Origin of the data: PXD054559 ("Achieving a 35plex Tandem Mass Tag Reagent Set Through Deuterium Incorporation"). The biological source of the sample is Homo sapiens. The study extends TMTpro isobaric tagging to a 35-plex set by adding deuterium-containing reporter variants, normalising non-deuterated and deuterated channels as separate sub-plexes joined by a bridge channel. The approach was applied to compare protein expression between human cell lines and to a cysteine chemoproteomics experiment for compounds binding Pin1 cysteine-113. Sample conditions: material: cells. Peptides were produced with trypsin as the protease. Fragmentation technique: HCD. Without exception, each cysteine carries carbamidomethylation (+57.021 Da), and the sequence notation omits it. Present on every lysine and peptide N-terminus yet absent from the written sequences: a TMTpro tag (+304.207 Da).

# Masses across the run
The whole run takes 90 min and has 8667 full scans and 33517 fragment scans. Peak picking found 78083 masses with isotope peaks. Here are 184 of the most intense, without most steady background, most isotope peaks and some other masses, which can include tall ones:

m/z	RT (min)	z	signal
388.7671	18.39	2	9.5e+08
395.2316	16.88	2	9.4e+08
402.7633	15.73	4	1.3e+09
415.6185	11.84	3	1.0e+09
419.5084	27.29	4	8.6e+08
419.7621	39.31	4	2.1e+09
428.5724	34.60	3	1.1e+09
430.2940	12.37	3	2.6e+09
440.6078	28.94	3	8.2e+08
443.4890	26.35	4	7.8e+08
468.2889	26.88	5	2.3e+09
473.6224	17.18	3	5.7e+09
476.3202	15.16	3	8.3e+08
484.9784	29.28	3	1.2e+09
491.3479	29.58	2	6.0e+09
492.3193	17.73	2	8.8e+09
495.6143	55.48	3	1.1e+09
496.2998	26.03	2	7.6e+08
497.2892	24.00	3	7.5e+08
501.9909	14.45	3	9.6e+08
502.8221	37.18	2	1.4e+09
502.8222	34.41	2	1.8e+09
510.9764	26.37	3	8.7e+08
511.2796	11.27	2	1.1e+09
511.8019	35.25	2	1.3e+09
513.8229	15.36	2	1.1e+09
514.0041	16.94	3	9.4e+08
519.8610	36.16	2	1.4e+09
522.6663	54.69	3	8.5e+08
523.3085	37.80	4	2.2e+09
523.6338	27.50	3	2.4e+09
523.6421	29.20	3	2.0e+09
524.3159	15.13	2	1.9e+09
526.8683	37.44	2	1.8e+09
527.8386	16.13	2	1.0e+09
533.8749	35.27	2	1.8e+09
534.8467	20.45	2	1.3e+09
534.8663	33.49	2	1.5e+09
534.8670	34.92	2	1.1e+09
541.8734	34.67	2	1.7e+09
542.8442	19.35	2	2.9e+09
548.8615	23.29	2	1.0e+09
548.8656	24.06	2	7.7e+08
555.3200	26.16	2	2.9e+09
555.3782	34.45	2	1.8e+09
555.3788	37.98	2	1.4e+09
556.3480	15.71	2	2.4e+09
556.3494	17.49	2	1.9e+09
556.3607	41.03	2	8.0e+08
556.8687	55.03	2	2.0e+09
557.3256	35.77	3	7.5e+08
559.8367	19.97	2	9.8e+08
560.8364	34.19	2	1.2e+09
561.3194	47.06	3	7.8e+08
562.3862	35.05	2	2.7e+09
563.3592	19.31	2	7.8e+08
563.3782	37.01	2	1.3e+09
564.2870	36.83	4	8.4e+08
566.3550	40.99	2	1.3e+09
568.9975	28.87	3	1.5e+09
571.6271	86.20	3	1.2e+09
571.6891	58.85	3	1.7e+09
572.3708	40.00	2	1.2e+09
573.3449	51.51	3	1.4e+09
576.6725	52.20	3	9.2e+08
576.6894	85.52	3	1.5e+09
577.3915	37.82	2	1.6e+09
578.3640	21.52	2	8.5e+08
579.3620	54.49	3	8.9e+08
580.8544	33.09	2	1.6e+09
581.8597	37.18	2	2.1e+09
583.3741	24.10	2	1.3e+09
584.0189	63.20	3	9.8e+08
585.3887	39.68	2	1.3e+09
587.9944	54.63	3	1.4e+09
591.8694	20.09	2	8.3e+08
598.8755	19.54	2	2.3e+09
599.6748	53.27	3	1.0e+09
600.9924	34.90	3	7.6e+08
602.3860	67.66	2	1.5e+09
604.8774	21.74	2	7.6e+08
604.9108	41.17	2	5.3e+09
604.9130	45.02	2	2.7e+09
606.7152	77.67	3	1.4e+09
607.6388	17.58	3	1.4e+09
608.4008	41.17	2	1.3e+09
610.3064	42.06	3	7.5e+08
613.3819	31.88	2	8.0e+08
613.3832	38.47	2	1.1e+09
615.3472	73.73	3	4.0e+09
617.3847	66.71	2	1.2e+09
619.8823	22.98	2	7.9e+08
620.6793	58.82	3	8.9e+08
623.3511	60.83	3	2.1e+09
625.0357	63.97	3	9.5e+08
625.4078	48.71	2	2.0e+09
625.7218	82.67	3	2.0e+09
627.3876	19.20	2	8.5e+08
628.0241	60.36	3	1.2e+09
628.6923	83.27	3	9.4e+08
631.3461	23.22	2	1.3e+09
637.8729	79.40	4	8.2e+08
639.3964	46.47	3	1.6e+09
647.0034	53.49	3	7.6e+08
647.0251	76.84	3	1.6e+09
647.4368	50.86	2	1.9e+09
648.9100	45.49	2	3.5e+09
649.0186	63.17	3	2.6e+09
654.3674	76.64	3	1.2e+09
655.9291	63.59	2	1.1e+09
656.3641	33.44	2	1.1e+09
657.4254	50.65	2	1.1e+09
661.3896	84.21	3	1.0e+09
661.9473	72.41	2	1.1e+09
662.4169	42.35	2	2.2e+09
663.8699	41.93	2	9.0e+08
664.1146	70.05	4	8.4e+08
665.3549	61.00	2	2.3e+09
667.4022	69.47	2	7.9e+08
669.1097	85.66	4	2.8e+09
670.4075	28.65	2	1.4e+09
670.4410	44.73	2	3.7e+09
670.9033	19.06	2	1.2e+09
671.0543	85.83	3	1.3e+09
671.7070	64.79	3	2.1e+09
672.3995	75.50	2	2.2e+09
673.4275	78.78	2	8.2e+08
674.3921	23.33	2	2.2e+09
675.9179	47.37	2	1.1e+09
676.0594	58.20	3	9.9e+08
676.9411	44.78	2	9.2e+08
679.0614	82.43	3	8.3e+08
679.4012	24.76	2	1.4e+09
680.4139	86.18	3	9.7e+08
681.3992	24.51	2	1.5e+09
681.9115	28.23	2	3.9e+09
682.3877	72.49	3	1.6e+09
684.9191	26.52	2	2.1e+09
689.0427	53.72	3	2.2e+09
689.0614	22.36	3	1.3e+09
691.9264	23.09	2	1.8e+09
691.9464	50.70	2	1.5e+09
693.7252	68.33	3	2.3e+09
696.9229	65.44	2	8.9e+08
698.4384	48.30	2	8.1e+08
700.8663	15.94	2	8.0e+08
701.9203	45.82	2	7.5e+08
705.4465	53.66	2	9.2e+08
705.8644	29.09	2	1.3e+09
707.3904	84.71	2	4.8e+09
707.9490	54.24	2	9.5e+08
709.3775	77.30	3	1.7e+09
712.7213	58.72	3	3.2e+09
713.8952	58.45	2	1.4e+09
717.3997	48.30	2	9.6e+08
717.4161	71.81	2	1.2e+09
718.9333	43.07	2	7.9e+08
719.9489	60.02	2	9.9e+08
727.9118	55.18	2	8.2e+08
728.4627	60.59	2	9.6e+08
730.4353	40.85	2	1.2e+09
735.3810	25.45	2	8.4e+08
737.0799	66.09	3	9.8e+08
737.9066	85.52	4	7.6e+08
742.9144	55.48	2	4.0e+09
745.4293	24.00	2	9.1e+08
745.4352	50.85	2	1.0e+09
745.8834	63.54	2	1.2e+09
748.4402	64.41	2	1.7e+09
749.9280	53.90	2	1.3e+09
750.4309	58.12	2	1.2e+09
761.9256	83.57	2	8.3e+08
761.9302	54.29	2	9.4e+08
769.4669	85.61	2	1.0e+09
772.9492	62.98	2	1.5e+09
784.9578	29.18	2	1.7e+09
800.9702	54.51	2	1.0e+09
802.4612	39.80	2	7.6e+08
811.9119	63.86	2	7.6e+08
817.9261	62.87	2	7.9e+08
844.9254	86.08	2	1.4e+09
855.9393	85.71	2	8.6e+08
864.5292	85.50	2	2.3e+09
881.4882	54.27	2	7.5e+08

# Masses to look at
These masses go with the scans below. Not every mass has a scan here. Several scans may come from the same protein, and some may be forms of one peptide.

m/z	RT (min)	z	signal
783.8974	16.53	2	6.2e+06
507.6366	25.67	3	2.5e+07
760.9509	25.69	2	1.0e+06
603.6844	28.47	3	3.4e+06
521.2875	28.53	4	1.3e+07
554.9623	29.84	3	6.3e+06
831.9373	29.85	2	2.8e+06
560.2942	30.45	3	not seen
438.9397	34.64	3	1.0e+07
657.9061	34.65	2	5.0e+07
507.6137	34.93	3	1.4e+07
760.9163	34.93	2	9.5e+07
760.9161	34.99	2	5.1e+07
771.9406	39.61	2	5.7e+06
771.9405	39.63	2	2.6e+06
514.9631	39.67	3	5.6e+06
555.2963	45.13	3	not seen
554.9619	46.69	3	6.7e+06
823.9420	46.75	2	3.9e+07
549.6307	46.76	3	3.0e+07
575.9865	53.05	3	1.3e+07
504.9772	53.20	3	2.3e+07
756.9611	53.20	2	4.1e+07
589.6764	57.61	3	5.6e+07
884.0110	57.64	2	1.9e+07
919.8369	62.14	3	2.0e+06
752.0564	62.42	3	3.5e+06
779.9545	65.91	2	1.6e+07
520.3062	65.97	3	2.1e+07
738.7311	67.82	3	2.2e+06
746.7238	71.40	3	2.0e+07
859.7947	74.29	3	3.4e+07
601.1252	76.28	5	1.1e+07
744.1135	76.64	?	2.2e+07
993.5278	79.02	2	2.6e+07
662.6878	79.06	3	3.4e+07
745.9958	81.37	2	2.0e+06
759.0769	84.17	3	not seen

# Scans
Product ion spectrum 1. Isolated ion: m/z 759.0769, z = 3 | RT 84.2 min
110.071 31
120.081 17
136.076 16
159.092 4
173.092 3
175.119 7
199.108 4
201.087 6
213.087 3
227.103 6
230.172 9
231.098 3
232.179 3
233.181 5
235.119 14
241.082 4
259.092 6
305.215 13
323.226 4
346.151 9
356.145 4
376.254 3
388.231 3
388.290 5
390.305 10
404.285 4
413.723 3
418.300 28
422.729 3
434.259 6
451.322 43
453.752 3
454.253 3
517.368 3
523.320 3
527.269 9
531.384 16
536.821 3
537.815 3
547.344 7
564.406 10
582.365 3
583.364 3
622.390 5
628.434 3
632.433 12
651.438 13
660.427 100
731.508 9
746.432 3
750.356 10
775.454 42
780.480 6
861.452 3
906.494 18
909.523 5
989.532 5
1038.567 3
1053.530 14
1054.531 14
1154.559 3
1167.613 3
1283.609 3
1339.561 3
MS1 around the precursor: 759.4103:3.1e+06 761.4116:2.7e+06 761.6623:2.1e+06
Fragment matches:
173.092  internal AE-CO
201.087  internal AE
231.098  internal EE-CO
241.082  internal EE-H2O
259.092  internal EE
305.215  cleaved tag
434.259  b1
451.322  y1
547.344  b2
564.406  y2
632.433  a3
651.438  y3
660.427  b3
775.454  b4
780.480  y4
906.494  b5
909.523  y5
989.532  b6-CH4SO
1038.567  y6
1053.530  b6
1054.531  b6 13C
Candidate: ELLDMM[Oxidation]IAEEESLK 99%
From: Protein regulator of cytokinesis 1 (PRC1, O43663)

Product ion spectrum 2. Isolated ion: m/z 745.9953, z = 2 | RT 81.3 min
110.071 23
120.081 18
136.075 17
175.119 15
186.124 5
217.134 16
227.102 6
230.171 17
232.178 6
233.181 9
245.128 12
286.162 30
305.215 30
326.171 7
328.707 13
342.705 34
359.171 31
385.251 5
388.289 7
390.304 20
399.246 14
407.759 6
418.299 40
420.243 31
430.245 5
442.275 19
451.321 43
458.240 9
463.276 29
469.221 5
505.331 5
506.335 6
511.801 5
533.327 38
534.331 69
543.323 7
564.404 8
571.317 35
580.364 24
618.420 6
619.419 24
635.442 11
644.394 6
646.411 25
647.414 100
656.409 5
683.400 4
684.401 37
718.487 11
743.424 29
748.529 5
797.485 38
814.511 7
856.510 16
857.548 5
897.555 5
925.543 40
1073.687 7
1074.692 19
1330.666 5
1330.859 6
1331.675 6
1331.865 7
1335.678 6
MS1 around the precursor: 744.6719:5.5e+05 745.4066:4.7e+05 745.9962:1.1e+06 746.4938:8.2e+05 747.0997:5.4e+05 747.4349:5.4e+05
Fragment matches:
305.215  cleaved tag
390.304  a1
418.299  b1
451.321  y1
564.404  y2
618.420  y3-NH3
635.442  y3
644.394  b3
748.529  y4
1073.687  y7
Candidate: LPEVIALK 90%
From: Serine palmitoyltransferase 2 (SPTLC2, O15270)

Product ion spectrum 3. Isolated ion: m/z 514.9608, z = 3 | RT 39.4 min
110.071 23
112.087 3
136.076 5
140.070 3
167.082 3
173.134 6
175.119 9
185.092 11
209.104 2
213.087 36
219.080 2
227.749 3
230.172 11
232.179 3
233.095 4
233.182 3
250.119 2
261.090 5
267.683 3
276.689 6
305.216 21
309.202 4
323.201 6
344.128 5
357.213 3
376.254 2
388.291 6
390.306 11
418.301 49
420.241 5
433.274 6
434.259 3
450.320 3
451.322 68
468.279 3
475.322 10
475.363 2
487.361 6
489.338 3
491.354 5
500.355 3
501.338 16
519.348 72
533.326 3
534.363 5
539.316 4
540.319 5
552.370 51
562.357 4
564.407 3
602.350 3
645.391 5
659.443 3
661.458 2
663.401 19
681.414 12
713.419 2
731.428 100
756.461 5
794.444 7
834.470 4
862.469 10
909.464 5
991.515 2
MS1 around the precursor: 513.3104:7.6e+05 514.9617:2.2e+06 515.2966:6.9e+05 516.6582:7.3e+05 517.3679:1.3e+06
Fragment matches:
185.092  internal PD-CO
213.087  internal PD
233.095  internal ME-CO
261.090  internal ME
267.683  y2-H2O²⁺
276.689  y2²⁺
305.216  cleaved tag
344.128  internal PDM
390.306  a1
418.301  b1
451.322  y1
491.354  a2
501.338  b2-H2O
519.348  b2
534.363  y2-H2O
552.370  y2
663.401  y3-H2O
681.414  y3
713.419  b4-H2O
731.428  b4
794.444  y4-H2O
834.470  a5
862.469  b5
909.464  y5-H2O
991.515  b6
Candidate: LTPDMETK 99%
From: Integrator complex subunit 3 (INTS3, Q68E01)

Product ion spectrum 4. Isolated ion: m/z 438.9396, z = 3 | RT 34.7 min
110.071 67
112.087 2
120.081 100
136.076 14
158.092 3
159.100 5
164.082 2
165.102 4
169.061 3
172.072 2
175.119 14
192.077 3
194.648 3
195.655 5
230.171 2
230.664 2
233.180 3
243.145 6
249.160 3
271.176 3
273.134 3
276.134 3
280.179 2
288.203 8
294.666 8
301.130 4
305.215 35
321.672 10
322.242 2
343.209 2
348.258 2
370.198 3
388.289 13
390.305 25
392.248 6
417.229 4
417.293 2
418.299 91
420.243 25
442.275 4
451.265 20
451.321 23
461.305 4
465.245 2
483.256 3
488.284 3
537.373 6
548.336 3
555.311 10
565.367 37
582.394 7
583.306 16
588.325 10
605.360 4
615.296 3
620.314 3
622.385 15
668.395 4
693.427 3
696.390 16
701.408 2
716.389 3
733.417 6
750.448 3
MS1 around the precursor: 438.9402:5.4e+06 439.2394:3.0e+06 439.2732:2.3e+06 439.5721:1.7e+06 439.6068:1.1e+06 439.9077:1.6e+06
Fragment matches:
120.081  immonium F
172.072  internal GGG
276.134  internal FGA
305.215  cleaved tag
390.305  a1
418.299  b1
451.321  y1
537.373  a2
548.336  y3-NH3
565.367  b2
605.360  y4-NH3
622.385  b3
693.427  b4
733.417  y6-NH3
750.448  b5
Candidate: LFGAGGGK 99%
From: Charged multivesicular body protein 4b (CHMP4B, Q9H444)

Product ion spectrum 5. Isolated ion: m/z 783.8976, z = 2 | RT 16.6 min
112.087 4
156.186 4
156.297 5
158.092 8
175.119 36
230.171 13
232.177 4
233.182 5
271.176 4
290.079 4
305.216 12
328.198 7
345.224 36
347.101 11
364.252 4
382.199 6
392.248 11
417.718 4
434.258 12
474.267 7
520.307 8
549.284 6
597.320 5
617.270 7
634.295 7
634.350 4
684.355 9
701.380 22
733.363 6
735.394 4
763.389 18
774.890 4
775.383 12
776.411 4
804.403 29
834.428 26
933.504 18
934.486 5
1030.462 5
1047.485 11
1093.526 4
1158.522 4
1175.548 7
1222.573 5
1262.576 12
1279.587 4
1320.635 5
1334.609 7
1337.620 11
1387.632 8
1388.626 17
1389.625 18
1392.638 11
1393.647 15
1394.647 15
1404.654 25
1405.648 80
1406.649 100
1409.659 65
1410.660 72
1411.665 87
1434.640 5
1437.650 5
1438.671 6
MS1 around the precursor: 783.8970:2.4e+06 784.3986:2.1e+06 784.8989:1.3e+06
Fragment matches:
112.087  immonium R-NH3
158.092  y1-NH3
175.119  y1
271.176  y2-NH3
305.216  cleaved tag
328.198  y3-NH3
345.224  y3
347.101  internal CEG
364.252  a1
392.248  b1
474.267  y4
520.307  b2
617.270  y5-NH3
634.295  y5
634.350  b3
733.363  y6
735.394  a4
763.389  b4
774.890  precursor-H2O²⁺
775.383  precursor-NH3²⁺
804.403  y7
834.428  b5
933.504  b6
1030.462  y9-NH3
1047.485  y9
1093.526  b7
1158.522  y10-NH3
1175.548  y10
1222.573  b8
1262.576  b9-NH3
1279.587  b9
Candidate: SQNEAVCEGLR 99%
From: Protein regulator of cytokinesis 1 (PRC1, O43663)

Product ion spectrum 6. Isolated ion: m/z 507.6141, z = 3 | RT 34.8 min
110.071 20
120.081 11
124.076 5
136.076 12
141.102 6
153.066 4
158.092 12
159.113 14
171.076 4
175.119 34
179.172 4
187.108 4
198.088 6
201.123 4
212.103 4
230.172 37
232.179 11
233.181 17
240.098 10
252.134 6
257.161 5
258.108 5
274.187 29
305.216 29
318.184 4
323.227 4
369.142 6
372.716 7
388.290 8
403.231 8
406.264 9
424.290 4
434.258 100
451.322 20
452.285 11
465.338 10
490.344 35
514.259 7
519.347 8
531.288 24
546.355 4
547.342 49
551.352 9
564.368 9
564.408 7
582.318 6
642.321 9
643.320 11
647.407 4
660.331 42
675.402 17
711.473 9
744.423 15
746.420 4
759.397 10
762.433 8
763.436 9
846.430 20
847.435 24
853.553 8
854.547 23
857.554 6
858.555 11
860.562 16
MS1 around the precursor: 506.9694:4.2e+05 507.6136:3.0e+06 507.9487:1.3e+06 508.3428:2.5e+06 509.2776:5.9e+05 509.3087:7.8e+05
Fragment matches:
158.092  y1-NH3
159.113  internal SV-CO
175.119  y1
187.108  internal SV
240.098  internal EQ-H2O
257.161  y2-NH3
258.108  internal EQ
274.187  y2
305.216  cleaved tag
403.231  y3
406.264  a1
434.258  b1
514.259  y4-NH3
519.347  a2
531.288  y4
547.342  b2
642.321  y5-H2O
647.407  a3
660.331  y5
675.402  b3
744.423  b4-H2O
759.397  y6
762.433  b4
846.430  y7
Candidate: ELQSVEQEVR 99%
From: FAST kinase domain-containing protein 4 (TBRG4, Q969Z0)

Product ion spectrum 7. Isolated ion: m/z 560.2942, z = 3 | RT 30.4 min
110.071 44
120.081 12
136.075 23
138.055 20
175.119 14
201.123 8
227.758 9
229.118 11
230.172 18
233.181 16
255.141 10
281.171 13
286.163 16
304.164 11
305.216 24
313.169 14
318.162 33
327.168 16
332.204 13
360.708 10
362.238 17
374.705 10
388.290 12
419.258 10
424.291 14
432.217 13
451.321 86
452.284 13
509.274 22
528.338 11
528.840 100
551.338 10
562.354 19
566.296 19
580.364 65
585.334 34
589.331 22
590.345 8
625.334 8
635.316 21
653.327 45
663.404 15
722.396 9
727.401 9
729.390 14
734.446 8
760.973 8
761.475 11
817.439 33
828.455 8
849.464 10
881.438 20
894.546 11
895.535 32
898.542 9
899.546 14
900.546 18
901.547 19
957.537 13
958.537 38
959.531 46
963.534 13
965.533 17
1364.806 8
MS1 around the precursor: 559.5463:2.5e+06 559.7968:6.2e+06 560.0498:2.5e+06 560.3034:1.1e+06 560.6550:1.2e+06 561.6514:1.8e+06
Fragment matches:
305.216  cleaved tag
362.238  b1
451.321  y1
509.274  b2
562.354  y2-H2O
566.296  b3
580.364  y2
589.331  b4-CH4SO
625.334  a4
635.316  b4-H2O
653.327  b4
663.404  y3-CH4SO
727.401  y3
817.439  b6-CH4SO
849.464  y5-CH4SO
881.438  b6
Candidate: GM[Oxidation]GSLDAM[Oxidation]EK 99%
From: Inosine-5'-monophosphate dehydrogenase 1 (IMPDH1, P20839)

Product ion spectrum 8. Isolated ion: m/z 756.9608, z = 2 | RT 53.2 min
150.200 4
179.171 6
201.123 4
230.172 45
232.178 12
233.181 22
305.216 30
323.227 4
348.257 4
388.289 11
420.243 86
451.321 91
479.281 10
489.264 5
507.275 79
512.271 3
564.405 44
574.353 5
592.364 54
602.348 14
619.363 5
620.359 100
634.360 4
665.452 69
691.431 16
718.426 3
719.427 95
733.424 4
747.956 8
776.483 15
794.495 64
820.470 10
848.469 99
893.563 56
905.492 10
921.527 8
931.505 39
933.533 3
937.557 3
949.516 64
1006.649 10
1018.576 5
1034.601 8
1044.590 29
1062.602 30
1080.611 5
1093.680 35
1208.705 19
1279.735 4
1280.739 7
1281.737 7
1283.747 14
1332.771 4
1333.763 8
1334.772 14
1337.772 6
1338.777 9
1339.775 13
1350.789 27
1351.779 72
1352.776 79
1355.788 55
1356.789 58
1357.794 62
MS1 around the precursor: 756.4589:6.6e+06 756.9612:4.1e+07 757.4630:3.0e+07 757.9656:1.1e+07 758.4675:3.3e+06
Fragment matches:
201.123  internal SI
305.216  cleaved tag
420.243  b1
451.321  y1
479.281  a2
489.264  b2-H2O
507.275  b2
564.405  y2
592.364  a3
602.348  b3-H2O
620.359  b3
665.452  y3
691.431  a4
719.427  b4
747.956  precursor-H2O²⁺
776.483  y4-H2O
794.495  y4
820.470  a5
848.469  b5
893.563  y5
921.527  a6
931.505  b6-H2O
949.516  b6
1006.649  y6
1034.601  a7
1044.590  b7-H2O
1062.602  b7
1093.680  y7
Candidate: DSIVETLK 99%
From: ATP-dependent RNA helicase DHX29 (DHX29, Q7Z478)

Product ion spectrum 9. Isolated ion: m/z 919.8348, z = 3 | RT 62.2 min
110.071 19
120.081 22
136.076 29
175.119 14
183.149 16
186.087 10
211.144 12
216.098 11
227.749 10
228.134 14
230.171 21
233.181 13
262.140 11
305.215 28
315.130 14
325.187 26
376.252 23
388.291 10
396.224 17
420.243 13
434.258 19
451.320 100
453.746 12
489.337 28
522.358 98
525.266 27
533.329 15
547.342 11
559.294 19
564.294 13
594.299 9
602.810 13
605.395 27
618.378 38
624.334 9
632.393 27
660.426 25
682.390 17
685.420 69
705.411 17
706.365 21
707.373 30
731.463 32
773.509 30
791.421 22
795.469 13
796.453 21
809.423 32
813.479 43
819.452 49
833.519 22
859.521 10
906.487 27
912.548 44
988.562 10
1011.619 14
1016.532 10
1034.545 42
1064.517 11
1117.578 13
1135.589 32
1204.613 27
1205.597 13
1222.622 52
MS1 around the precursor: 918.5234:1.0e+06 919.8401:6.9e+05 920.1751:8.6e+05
Fragment matches:
136.076  immonium Y
183.149  internal PL-CO
186.087  internal NA
211.144  internal PL
216.098  internal SQ
228.134  internal LN
305.215  cleaved tag
315.130  internal NAE
325.187  internal PLN
376.252  b1
396.224  internal PLNA
451.320  y1
489.337  b2
522.358  y2
525.266  internal PLNAE
618.378  b3
624.334  internal PLNAEV
685.420  y3
705.411  b4
795.469  y4-H2O
796.453  y4-NH3
813.479  y4
819.452  b5
906.487  b6
912.548  y5
1011.619  y6
1016.532  b7-H2O
1034.545  b7
1117.578  b8-H2O
1135.589  b8
1204.613  b9-H2O
1205.597  b9-NH3
1222.622  b9
Candidate: AIESNSQTSPLNAEVVQYAK 99%
From: F-box/LRR-repeat protein 4 (FBXL4, Q9UKA2)

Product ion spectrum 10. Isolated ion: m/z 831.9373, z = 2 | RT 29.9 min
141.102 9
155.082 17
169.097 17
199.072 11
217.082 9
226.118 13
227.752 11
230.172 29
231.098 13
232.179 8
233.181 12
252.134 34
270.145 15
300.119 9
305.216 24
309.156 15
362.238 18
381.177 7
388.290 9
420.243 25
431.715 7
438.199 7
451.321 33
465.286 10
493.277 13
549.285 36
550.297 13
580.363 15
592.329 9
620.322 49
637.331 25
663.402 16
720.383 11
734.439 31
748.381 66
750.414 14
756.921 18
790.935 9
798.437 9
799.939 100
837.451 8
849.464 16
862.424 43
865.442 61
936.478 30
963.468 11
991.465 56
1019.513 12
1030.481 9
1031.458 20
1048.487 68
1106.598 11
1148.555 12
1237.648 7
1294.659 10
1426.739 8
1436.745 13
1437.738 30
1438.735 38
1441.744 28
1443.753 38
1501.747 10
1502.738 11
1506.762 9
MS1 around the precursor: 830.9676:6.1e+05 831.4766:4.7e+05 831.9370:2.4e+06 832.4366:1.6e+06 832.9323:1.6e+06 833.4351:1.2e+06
Compared with scan 7, this peptide measures about 16.00 Da lighter. Shared peaks include that scan's b1, y1 and y2. Shifted by that mass: scan 7's b2 to 493.277, b3 to 550.297, b4 to 637.331, b6 to 865.442.
Fragment matches:
305.216  cleaved tag
362.238  b1
451.321  y1
465.286  a2
493.277  b2
550.297  b3
580.363  y2
637.331  b4
663.402  y3-CH4SO
734.439  y4-CH4SO
750.414  b5
798.437  y4
799.939  precursor-CH4SO²⁺
837.451  a6
849.464  y5-CH4SO
865.442  b6
936.478  b7
1019.513  b8-CH4SO
1106.598  y8-CH4SO
1148.555  b9-CH4SO
1237.648  y9-CH4SO
Candidate: GMGSLDAM[Oxidation]EK 99%
From: Inosine-5'-monophosphate dehydrogenase 1 (IMPDH1, P20839)

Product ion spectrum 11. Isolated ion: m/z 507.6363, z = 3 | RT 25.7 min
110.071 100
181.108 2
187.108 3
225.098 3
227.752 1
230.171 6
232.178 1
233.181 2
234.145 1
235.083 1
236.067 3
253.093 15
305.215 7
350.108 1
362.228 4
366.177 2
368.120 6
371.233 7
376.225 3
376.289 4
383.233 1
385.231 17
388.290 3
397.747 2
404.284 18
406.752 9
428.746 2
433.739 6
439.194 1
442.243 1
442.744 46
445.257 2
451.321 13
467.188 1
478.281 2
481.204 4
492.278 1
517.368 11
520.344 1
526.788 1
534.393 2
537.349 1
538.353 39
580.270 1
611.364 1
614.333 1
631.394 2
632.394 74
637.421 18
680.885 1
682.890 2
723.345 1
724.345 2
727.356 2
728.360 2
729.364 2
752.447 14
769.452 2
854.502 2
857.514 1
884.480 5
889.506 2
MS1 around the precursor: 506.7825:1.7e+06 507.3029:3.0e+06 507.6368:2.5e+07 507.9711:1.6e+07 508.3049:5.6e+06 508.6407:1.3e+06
Fragment matches:
110.071  immonium H
187.108  internal VS
225.098  internal DH-CO
253.093  internal DH
305.215  cleaved tag
366.177  internal LDH
368.120  internal DHD
376.225  b4-H2O²⁺
376.289  a1
385.231  b4²⁺
404.284  b1
433.739  b5-H2O²⁺
439.194  internal HDVS
442.744  b5²⁺
445.257  y5²⁺
451.321  y1
467.188  internal DHDV
481.204  internal LDHD
492.278  b6²⁺
517.368  b2
520.344  y2-H2O
526.788  b7-H2O²⁺
538.353  y2
632.394  b3
637.421  y3
752.447  y4
769.452  b4
884.480  b5
889.506  y5
Candidate: VLDHDVSK 99%
From: Merlin (NF2, P35240)

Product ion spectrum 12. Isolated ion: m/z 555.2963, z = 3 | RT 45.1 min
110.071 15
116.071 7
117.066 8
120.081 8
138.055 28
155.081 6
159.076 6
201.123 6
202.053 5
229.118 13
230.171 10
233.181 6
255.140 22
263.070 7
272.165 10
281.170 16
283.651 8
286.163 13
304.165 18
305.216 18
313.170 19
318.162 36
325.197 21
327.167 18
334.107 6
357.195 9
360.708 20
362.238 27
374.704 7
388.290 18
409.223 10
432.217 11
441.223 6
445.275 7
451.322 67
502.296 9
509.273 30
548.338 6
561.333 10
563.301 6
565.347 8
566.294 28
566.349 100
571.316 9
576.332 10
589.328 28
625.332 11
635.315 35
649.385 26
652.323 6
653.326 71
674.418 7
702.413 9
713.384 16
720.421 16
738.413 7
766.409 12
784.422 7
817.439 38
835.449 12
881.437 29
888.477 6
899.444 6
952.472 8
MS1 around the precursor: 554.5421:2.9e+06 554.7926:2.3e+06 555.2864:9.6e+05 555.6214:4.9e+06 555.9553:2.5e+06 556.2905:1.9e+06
Fragment matches:
305.216  cleaved tag
362.238  b1
445.275  b2-CH4SO
451.322  y1
502.296  b3-CH4SO
509.273  b2
566.294  b3
589.328  b4-CH4SO
625.332  a4
635.315  b4-H2O
653.326  b4
702.413  b5-CH4SO
738.413  a5
766.409  b5
817.439  b6-CH4SO
881.437  b6
888.477  b7-CH4SO
952.472  b7
Candidate: GM[Oxidation]GSLDAMEK as its M+1 isotope 99%
From: Inosine-5'-monophosphate dehydrogenase 1 (IMPDH1, P20839)

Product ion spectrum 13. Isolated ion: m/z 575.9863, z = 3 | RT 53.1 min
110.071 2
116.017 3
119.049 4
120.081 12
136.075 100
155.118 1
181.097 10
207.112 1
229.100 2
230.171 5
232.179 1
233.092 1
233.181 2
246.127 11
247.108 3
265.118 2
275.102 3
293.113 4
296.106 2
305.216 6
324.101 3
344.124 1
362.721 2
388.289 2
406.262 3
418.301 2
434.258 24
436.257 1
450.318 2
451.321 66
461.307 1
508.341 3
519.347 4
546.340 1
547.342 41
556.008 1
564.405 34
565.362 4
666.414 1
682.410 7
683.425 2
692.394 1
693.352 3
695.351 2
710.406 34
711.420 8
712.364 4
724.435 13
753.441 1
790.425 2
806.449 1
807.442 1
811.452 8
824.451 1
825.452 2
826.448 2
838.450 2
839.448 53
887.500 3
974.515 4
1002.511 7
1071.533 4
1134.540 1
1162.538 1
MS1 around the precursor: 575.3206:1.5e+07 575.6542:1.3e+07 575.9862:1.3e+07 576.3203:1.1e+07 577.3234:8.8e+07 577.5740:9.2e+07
Fragment matches:
136.075  immonium Y
265.118  internal YE-CO
275.102  internal YE-H2O
293.113  internal YE
296.106  internal YC-CO
305.216  cleaved tag
324.101  internal YC
362.721  y3²⁺
406.262  a1
434.258  b1
451.321  y1
519.347  a2
547.342  b2
564.405  y2
682.410  a3
692.394  b3-H2O
710.406  b3
724.435  y3
811.452  a4
839.448  b4
887.500  y4
974.515  a5
1002.511  b5
1162.538  b6
Candidate: ELYEYCIK 99%
From: Protein BUD31 homolog (BUD31, P41223)

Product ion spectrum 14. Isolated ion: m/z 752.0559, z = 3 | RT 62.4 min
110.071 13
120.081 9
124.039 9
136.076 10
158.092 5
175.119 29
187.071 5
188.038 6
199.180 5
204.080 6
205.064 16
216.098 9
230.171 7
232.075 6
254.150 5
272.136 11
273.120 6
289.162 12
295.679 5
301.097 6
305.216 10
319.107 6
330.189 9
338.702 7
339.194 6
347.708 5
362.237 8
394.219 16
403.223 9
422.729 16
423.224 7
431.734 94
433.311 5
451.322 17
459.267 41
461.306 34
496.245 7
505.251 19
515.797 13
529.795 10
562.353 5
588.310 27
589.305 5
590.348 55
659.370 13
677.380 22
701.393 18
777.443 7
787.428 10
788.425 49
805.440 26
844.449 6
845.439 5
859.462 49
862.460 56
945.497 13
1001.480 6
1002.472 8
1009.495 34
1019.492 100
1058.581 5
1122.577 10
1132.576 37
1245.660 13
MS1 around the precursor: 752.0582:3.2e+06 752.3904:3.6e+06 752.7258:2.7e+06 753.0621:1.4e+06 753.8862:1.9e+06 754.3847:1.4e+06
Fragment matches:
158.092  y1-NH3
175.119  y1
187.071  internal EG
204.080  internal CA-CO
205.064  internal GM[Oxidation]
216.098  internal SQ
232.075  internal CA
272.136  y2-NH3
273.120  internal SQG
289.162  y2
301.097  internal CAS-H2O
305.216  cleaved tag
319.107  internal CAS
362.237  b1
433.311  a2
459.267  y4
461.306  b2
562.353  a3
588.310  y5
590.348  b3
659.370  b4-H2O
677.380  b4
701.393  y6
777.443  a5
787.428  b5-H2O
788.425  y7
805.440  b5
844.449  b6-H2O
845.439  b6-NH3
859.462  y8
862.460  b6
945.497  b7-CH4SO
1001.480  y9-H2O
1002.472  y9-NH3
1009.495  b7
1019.492  y9
1058.581  b8-CH4SO
1122.577  b8
1132.576  y10
1245.660  y11
Candidate: GVESQGM[Oxidation]LLCASIEGINR 99%
From: Tyrosine--tRNA ligase, cytoplasmic (YARS1, P54577)

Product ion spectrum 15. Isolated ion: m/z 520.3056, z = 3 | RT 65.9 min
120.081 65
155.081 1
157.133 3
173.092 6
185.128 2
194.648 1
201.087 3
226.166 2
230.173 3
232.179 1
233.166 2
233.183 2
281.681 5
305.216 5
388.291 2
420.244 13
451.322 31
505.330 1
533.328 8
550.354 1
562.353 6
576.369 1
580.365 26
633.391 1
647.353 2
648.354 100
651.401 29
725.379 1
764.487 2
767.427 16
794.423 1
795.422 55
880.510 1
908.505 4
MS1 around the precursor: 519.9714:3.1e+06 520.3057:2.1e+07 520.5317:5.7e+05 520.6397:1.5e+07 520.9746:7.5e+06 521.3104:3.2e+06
Fragment matches:
120.081  immonium F
157.133  internal LA-CO
173.092  internal AE-CO
185.128  internal LA
201.087  internal AE
226.166  y1²⁺
281.681  y2-H2O²⁺
305.216  cleaved tag
420.244  b1
451.322  y1
505.330  a2
533.328  b2
562.353  y2-H2O
580.365  y2
633.391  y3-H2O
648.354  b3
651.401  y3
764.487  y4
767.427  a4
795.422  b4
880.510  a5
908.505  b5
Candidate: DIDFLAEK 99%
From: Inosine-5'-monophosphate dehydrogenase 1 (IMPDH1, P20839)

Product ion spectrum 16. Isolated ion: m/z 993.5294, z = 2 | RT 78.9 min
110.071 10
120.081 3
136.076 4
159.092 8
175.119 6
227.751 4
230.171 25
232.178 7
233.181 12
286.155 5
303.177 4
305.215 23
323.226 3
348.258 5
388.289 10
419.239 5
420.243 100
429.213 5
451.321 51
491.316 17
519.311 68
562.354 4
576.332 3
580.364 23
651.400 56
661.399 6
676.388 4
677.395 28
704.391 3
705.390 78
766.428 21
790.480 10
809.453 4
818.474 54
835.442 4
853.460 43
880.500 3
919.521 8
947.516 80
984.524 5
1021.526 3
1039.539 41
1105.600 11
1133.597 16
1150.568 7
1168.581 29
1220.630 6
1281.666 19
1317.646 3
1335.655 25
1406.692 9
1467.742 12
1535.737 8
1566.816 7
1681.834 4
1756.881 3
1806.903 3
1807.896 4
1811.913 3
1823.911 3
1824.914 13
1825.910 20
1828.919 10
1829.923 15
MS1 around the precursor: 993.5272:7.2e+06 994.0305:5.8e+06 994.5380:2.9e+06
Fragment matches:
159.092  immonium W
286.155  internal VW
305.215  cleaved tag
420.243  b1
429.213  internal WLE
451.321  y1
491.316  a2
519.311  b2
562.354  y2-H2O
580.364  y2
651.400  y3
677.395  a3
705.390  b3
766.428  y4
790.480  a4
818.474  b4
835.442  y5-H2O
853.460  y5
919.521  a5
947.516  b5
984.524  precursor-H2O²⁺
1021.526  y6-H2O
1039.539  y6
1105.600  a6
1133.597  b6
1150.568  y7-H2O
1168.581  y7
1220.630  b7
1281.666  y8
1317.646  b8-H2O
1335.655  b8
1406.692  b9
1467.742  y9
1535.737  b10
1566.816  y10
Candidate: DVWLEWSDAEK 99%
From: ATP-dependent RNA helicase DHX29 (DHX29, Q7Z478)

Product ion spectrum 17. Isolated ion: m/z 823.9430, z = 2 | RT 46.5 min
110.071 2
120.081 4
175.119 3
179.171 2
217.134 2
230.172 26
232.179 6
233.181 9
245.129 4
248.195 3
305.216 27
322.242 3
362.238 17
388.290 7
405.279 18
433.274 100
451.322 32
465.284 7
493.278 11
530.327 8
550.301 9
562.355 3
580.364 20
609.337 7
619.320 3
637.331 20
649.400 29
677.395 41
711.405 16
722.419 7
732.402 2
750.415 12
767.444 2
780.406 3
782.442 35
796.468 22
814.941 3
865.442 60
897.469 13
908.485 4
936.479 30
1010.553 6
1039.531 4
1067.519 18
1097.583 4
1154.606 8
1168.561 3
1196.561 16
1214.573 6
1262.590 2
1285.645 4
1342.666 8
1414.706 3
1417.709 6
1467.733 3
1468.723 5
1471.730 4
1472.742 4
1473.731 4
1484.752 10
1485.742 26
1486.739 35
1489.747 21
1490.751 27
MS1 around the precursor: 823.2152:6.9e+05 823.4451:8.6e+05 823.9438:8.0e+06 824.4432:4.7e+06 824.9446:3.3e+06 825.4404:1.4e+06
Against scan 10, the neutral mass is about 15.99 Da lighter. The peaks in common include that scan's b2, b3, b4, b5, b6, b7, y1 and y2. Moved by the same mass: scan 10's y4 to 782.442.
Fragment matches:
305.216  cleaved tag
362.238  b1
451.322  y1
465.284  a2
493.278  b2
550.301  b3
562.355  y2-H2O
580.364  y2
609.337  a4
619.320  b4-H2O
637.331  b4
711.405  y3
722.419  a5
732.402  b5-H2O
750.415  b5
782.442  y4
814.941  precursor-H2O²⁺
865.442  b6
897.469  y5
908.485  a7
936.479  b7
1010.553  y6
1039.531  a8
1067.519  b8
1097.583  y7
1154.606  y8
1168.561  a9
1196.561  b9
1285.645  y9
Candidate: GMGSLDAMEK 99%
From: Inosine-5'-monophosphate dehydrogenase 1 (IMPDH1, P20839)

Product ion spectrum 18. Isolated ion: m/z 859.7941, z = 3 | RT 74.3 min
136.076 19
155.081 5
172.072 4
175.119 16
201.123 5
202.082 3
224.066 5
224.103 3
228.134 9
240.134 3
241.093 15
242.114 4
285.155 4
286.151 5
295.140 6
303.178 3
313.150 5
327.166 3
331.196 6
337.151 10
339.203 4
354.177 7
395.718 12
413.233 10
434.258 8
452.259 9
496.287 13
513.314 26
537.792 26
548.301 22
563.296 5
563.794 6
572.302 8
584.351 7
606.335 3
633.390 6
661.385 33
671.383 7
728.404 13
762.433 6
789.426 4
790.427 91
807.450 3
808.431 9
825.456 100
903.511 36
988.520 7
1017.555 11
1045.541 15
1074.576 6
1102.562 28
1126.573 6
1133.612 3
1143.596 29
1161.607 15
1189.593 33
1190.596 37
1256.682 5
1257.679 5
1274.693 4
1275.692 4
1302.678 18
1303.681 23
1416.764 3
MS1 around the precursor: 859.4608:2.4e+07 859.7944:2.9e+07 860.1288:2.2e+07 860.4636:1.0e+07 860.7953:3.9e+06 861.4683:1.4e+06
Fragment matches:
136.076  immonium Y
155.081  internal PG
172.072  internal NG
175.119  y1
201.123  internal SI
202.082  internal SGG
224.103  internal PGS-H2O
228.134  internal NL
242.114  internal PGS
285.155  internal LNG
286.151  y2-NH3
303.178  y2
313.150  internal PGSA
339.203  internal PLQ
413.233  y8²⁺
434.258  b1
496.287  y4-NH3
513.314  y4
548.301  b2
584.351  y5
633.390  a3
661.385  b3
671.383  y6
728.404  y7
762.433  a4
790.427  b4
807.450  y8-H2O
808.431  y8-NH3
825.456  y8
903.511  b5
988.520  y9
1017.555  b6
1045.541  y10
1074.576  b7
1102.562  y11
1133.612  a8
1143.596  b8-H2O
1161.607  b8
1189.593  y12
1190.596  y12 13C
1256.682  b9-H2O
1257.679  b9-H2O 13C
1274.693  b9
1275.692  b9 13C
1302.678  y13
1303.681  y13 13C
Candidate: ENLELNGSILSGGYPGSAPLQR as its M+1 isotope 99%
From: Protein regulator of cytokinesis 1 (PRC1, O43663)

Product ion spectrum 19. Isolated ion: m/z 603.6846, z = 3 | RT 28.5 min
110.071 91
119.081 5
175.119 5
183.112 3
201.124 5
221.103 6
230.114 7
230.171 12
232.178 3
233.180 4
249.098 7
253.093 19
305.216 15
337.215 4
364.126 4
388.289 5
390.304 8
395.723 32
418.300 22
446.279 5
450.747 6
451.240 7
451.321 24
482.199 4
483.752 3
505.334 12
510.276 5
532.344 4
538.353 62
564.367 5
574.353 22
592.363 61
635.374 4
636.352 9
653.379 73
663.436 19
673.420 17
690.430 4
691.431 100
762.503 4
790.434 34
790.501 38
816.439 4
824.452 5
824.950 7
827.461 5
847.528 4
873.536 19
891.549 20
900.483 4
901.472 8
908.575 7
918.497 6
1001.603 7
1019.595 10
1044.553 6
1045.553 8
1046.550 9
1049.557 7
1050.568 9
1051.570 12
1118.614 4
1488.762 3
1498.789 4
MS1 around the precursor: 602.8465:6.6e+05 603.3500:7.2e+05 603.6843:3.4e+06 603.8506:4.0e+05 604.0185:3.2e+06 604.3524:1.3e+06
Fragment matches:
110.071  immonium H
183.112  internal VT-H2O
201.124  internal VT
230.114  internal TQ
253.093  internal HD
305.216  cleaved tag
390.304  a1
395.723  y4²⁺
418.300  b1
450.747  y5-H2O²⁺
451.240  y5-NH3²⁺
451.321  y1
482.199  internal TQHD
505.334  b2
510.276  y6²⁺
538.353  y2
564.367  a3
574.353  b3-H2O
592.363  b3
635.374  y3-H2O
636.352  b9²⁺
653.379  y3
663.436  a4
673.420  b4-H2O
691.431  b4
762.503  a5
790.434  y4
790.501  b5
873.536  b6-H2O
891.549  b6
900.483  y5-H2O
901.472  y5-NH3
918.497  y5
1001.603  b7-H2O
1118.614  y7
Candidate: LSSVVTQHDSK 99%
From: Tyrosine--tRNA ligase, cytoplasmic (YARS1, P54577)

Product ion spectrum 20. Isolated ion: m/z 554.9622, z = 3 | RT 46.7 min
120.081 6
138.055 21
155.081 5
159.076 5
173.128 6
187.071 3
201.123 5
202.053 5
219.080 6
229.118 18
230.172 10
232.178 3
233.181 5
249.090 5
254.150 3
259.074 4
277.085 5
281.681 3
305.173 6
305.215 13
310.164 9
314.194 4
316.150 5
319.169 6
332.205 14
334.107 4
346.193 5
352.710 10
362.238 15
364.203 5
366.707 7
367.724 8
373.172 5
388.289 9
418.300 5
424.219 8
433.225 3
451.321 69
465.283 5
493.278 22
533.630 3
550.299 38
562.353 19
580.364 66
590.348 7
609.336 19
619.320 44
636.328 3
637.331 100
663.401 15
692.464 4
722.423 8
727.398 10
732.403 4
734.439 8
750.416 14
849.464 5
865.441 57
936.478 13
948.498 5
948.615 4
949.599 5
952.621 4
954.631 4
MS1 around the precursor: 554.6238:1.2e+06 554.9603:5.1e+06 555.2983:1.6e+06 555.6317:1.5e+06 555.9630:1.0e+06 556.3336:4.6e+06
Same neutral mass as scan 10, in a different charge state, but 17 min later. Shared peaks include scan 10's b2, b3, b4, b5, b6, b7, y1 and y2.
Fragment matches:
159.076  internal DA-CO
173.128  internal SL-CO
187.071  internal DA
201.123  internal SL
219.080  internal AM[Oxidation]
229.118  internal LD
249.090  internal M[Oxidation]E-CO
259.074  internal M[Oxidation]E-H2O
277.085  internal M[Oxidation]E
281.681  y2-H2O²⁺
305.215  cleaved tag
316.150  internal SLD
332.205  y3-CH4SO²⁺
334.107  internal DAM[Oxidation]
362.238  b1
364.203  y3²⁺
373.172  internal GSLD
451.321  y1
465.283  a2
493.278  b2
533.630  precursor-CH4SO³⁺
550.299  b3
562.353  y2-H2O
580.364  y2
609.336  a4
619.320  b4-H2O
637.331  b4
663.401  y3-CH4SO
722.423  a5
727.398  y3
732.403  b5-H2O
734.439  y4-CH4SO
750.416  b5
849.464  y5-CH4SO
865.441  b6
936.478  b7
Candidate: GMGSLDAM[Oxidation]EK 99%
From: Inosine-5'-monophosphate dehydrogenase 1 (IMPDH1, P20839)

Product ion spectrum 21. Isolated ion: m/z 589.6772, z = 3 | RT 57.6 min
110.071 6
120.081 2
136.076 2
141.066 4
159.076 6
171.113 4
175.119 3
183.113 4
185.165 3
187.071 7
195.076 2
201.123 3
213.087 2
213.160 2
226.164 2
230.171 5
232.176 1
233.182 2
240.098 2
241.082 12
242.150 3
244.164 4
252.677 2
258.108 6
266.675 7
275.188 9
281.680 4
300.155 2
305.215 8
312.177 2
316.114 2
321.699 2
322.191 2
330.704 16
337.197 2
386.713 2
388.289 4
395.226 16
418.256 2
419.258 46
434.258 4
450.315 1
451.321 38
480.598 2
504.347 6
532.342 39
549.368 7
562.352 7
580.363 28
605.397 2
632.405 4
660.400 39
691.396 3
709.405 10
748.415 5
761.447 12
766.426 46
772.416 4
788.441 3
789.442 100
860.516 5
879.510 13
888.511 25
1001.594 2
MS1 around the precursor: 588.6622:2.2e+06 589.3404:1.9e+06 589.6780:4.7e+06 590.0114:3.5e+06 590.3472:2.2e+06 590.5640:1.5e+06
Fragment matches:
159.076  internal GE-CO
171.113  internal LG
185.165  internal VL-CO
187.071  internal GE
213.160  internal VL
226.164  y1²⁺
240.098  internal QE-H2O
242.150  internal LQ
258.108  internal QE
281.680  y2-H2O²⁺
300.155  internal LGE
305.215  cleaved tag
316.114  internal GEE
419.258  b1
451.321  y1
504.347  a2
532.342  b2
562.352  y2-H2O
580.363  y2
632.405  a3
660.400  b3
691.396  y3-H2O
709.405  y3
748.415  y4-H2O
761.447  a4
766.426  y4
772.416  b4-NH3
789.442  b4
860.516  a5
879.510  y5
888.511  b5
1001.594  b6
Candidate: NLQEVLGEEK 99%
From: Tyrosine--tRNA ligase, cytoplasmic (YARS1, P54577)

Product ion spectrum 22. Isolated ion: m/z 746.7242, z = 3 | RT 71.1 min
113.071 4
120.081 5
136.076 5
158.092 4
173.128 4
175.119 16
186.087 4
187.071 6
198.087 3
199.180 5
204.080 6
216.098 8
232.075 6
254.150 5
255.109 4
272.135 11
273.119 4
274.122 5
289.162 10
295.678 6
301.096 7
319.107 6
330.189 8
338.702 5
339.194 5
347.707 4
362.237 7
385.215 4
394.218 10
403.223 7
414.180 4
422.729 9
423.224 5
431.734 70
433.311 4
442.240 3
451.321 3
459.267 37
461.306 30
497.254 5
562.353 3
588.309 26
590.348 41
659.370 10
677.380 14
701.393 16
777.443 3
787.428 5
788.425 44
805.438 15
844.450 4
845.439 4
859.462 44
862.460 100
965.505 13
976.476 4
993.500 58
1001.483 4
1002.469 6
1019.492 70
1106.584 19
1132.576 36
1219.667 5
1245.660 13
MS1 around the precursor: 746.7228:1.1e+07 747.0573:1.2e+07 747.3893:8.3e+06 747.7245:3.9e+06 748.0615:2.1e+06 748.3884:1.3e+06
Against scan 14, this peptide measures about 16.00 Da lighter. The peaks in common include scan 14's y4, y5, y6, y7, y8, y9, y10 and y11. Shifted by that mass: scan 14's b7 to 993.500, b8 to 1106.584.
Fragment matches:
158.092  y1-NH3
175.119  y1
186.087  internal QG
187.071  internal EG
198.087  internal SQ-H2O
204.080  internal CA-CO
216.098  internal SQ
232.075  internal CA
255.109  internal SQG-H2O
272.135  y2-NH3
273.119  internal SQG
274.122  internal LC
289.162  y2
301.096  internal CAS-H2O
319.107  internal CAS
362.237  b1
385.215  y3-NH3
433.311  a2
442.240  y4-NH3
459.267  y4
461.306  b2
562.353  a3
588.309  y5
590.348  b3
659.370  b4-H2O
677.380  b4
701.393  y6
777.443  a5
787.428  b5-H2O
788.425  y7
805.438  b5
844.450  b6-H2O
845.439  b6-NH3
859.462  y8
862.460  b6
965.505  a7
976.476  b7-NH3
993.500  b7
1001.483  y9-H2O
1002.469  y9-NH3
1019.492  y9
1106.584  b8
1132.576  y10
1219.667  b9
1245.660  y11
Candidate: GVESQGMLLCASIEGINR 99%
From: Tyrosine--tRNA ligase, cytoplasmic (YARS1, P54577)

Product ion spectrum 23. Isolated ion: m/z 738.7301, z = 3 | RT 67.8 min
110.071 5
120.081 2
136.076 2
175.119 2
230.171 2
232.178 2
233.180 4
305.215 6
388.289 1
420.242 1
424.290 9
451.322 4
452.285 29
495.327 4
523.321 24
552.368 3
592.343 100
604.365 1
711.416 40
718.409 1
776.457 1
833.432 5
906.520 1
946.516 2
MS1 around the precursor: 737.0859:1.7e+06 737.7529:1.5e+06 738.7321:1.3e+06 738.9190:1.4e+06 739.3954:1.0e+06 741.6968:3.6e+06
Fragment matches:
110.071  immonium H
305.215  cleaved tag
420.242  b1
451.322  y1
552.368  y2
604.365  b3
718.409  b4
776.457  y4
833.432  b5
946.516  b6
Candidate: DLANDIMTLM[Oxidation]SHTK 60%; else DLANDIM[Oxidation]TLMSHTK 25%
Positional isomers that this scan does not fully resolve.
From: AP-3 complex subunit delta-1 (AP3D1, O14617)

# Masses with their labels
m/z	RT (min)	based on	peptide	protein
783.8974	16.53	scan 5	SQNEAVCEGLR	PRC1
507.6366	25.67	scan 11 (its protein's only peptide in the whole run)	VLDHDVSK	NF2 (rests on one peptide)
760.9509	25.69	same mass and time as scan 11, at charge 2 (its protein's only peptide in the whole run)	VLDHDVSK	NF2 (rests on one peptide)
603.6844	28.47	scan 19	LSSVVTQHDSK	YARS1
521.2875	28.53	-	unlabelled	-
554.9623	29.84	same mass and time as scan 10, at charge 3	GMGSLDAM[Oxidation]EK	IMPDH1
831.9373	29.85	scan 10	GMGSLDAM[Oxidation]EK	IMPDH1
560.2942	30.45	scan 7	GM[Oxidation]GSLDAM[Oxidation]EK	IMPDH1
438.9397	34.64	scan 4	LFGAGGGK	CHMP4B
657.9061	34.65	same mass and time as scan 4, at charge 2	LFGAGGGK	CHMP4B
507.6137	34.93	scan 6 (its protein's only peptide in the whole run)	ELQSVEQEVR	TBRG4 (rests on one peptide)
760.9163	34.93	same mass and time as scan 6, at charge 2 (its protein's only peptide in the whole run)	ELQSVEQEVR	TBRG4 (rests on one peptide)
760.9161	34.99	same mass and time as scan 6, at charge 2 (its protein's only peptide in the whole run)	ELQSVEQEVR	TBRG4 (rests on one peptide)
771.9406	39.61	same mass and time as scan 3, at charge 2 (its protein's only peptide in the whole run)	LTPDMETK	INTS3 (rests on one peptide)
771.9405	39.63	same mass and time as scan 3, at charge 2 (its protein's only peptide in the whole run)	LTPDMETK	INTS3 (rests on one peptide)
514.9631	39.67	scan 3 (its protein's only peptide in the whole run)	LTPDMETK	INTS3 (rests on one peptide)
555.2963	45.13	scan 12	GM[Oxidation]GSLDAMEK as its M+1 isotope	IMPDH1
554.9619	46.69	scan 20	GMGSLDAM[Oxidation]EK	IMPDH1
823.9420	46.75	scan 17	GMGSLDAMEK	IMPDH1
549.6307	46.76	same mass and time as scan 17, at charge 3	GMGSLDAMEK	IMPDH1
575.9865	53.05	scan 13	ELYEYCIK	BUD31
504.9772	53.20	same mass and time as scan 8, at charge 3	DSIVETLK	DHX29
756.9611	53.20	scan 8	DSIVETLK	DHX29
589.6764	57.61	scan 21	NLQEVLGEEK	YARS1
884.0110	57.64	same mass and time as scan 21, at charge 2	NLQEVLGEEK	YARS1
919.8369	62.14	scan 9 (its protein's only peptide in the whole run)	AIESNSQTSPLNAEVVQYAK	FBXL4 (rests on one peptide)
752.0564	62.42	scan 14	GVESQGM[Oxidation]LLCASIEGINR	YARS1
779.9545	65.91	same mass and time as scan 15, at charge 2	DIDFLAEK	IMPDH1
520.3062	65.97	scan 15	DIDFLAEK	IMPDH1
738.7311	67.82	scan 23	DLANDIMTLM[Oxidation]SHTK (site uncertain)	AP3D1
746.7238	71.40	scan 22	GVESQGMLLCASIEGINR	YARS1
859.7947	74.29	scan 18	ENLELNGSILSGGYPGSAPLQR as its M+1 isotope	PRC1
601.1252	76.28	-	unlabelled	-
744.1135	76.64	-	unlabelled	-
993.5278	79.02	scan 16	DVWLEWSDAEK	DHX29
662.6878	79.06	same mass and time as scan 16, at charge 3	DVWLEWSDAEK	DHX29
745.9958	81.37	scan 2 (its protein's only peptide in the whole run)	LPEVIALK	SPTLC2 (rests on one peptide)
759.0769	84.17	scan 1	ELLDMM[Oxidation]IAEEESLK	PRC1

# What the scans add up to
- Scans 1, 5 and 18: 3 peptides of Protein regulator of cytokinesis 1 (PRC1, O43663). These scans cover residues 49-62, 230-240 and 547-568 of its 620 residues.
- Scans 7, 10, 12, 15, 17 and 20: 2 peptides of Inosine-5'-monophosphate dehydrogenase 1 (IMPDH1, P20839). These scans cover residues 162-169 and 413-422 of its 514 residues.
- Scans 8 and 16: 2 peptides of ATP-dependent RNA helicase DHX29 (DHX29, Q7Z478). These scans cover residues 464-474 and 579-586 of its 1369 residues.
- Scans 14, 19, 21 and 22: 3 peptides of Tyrosine--tRNA ligase, cytoplasmic (YARS1, P54577). These scans cover residues 17-26, 136-146 and 433-450 of its 528 residues.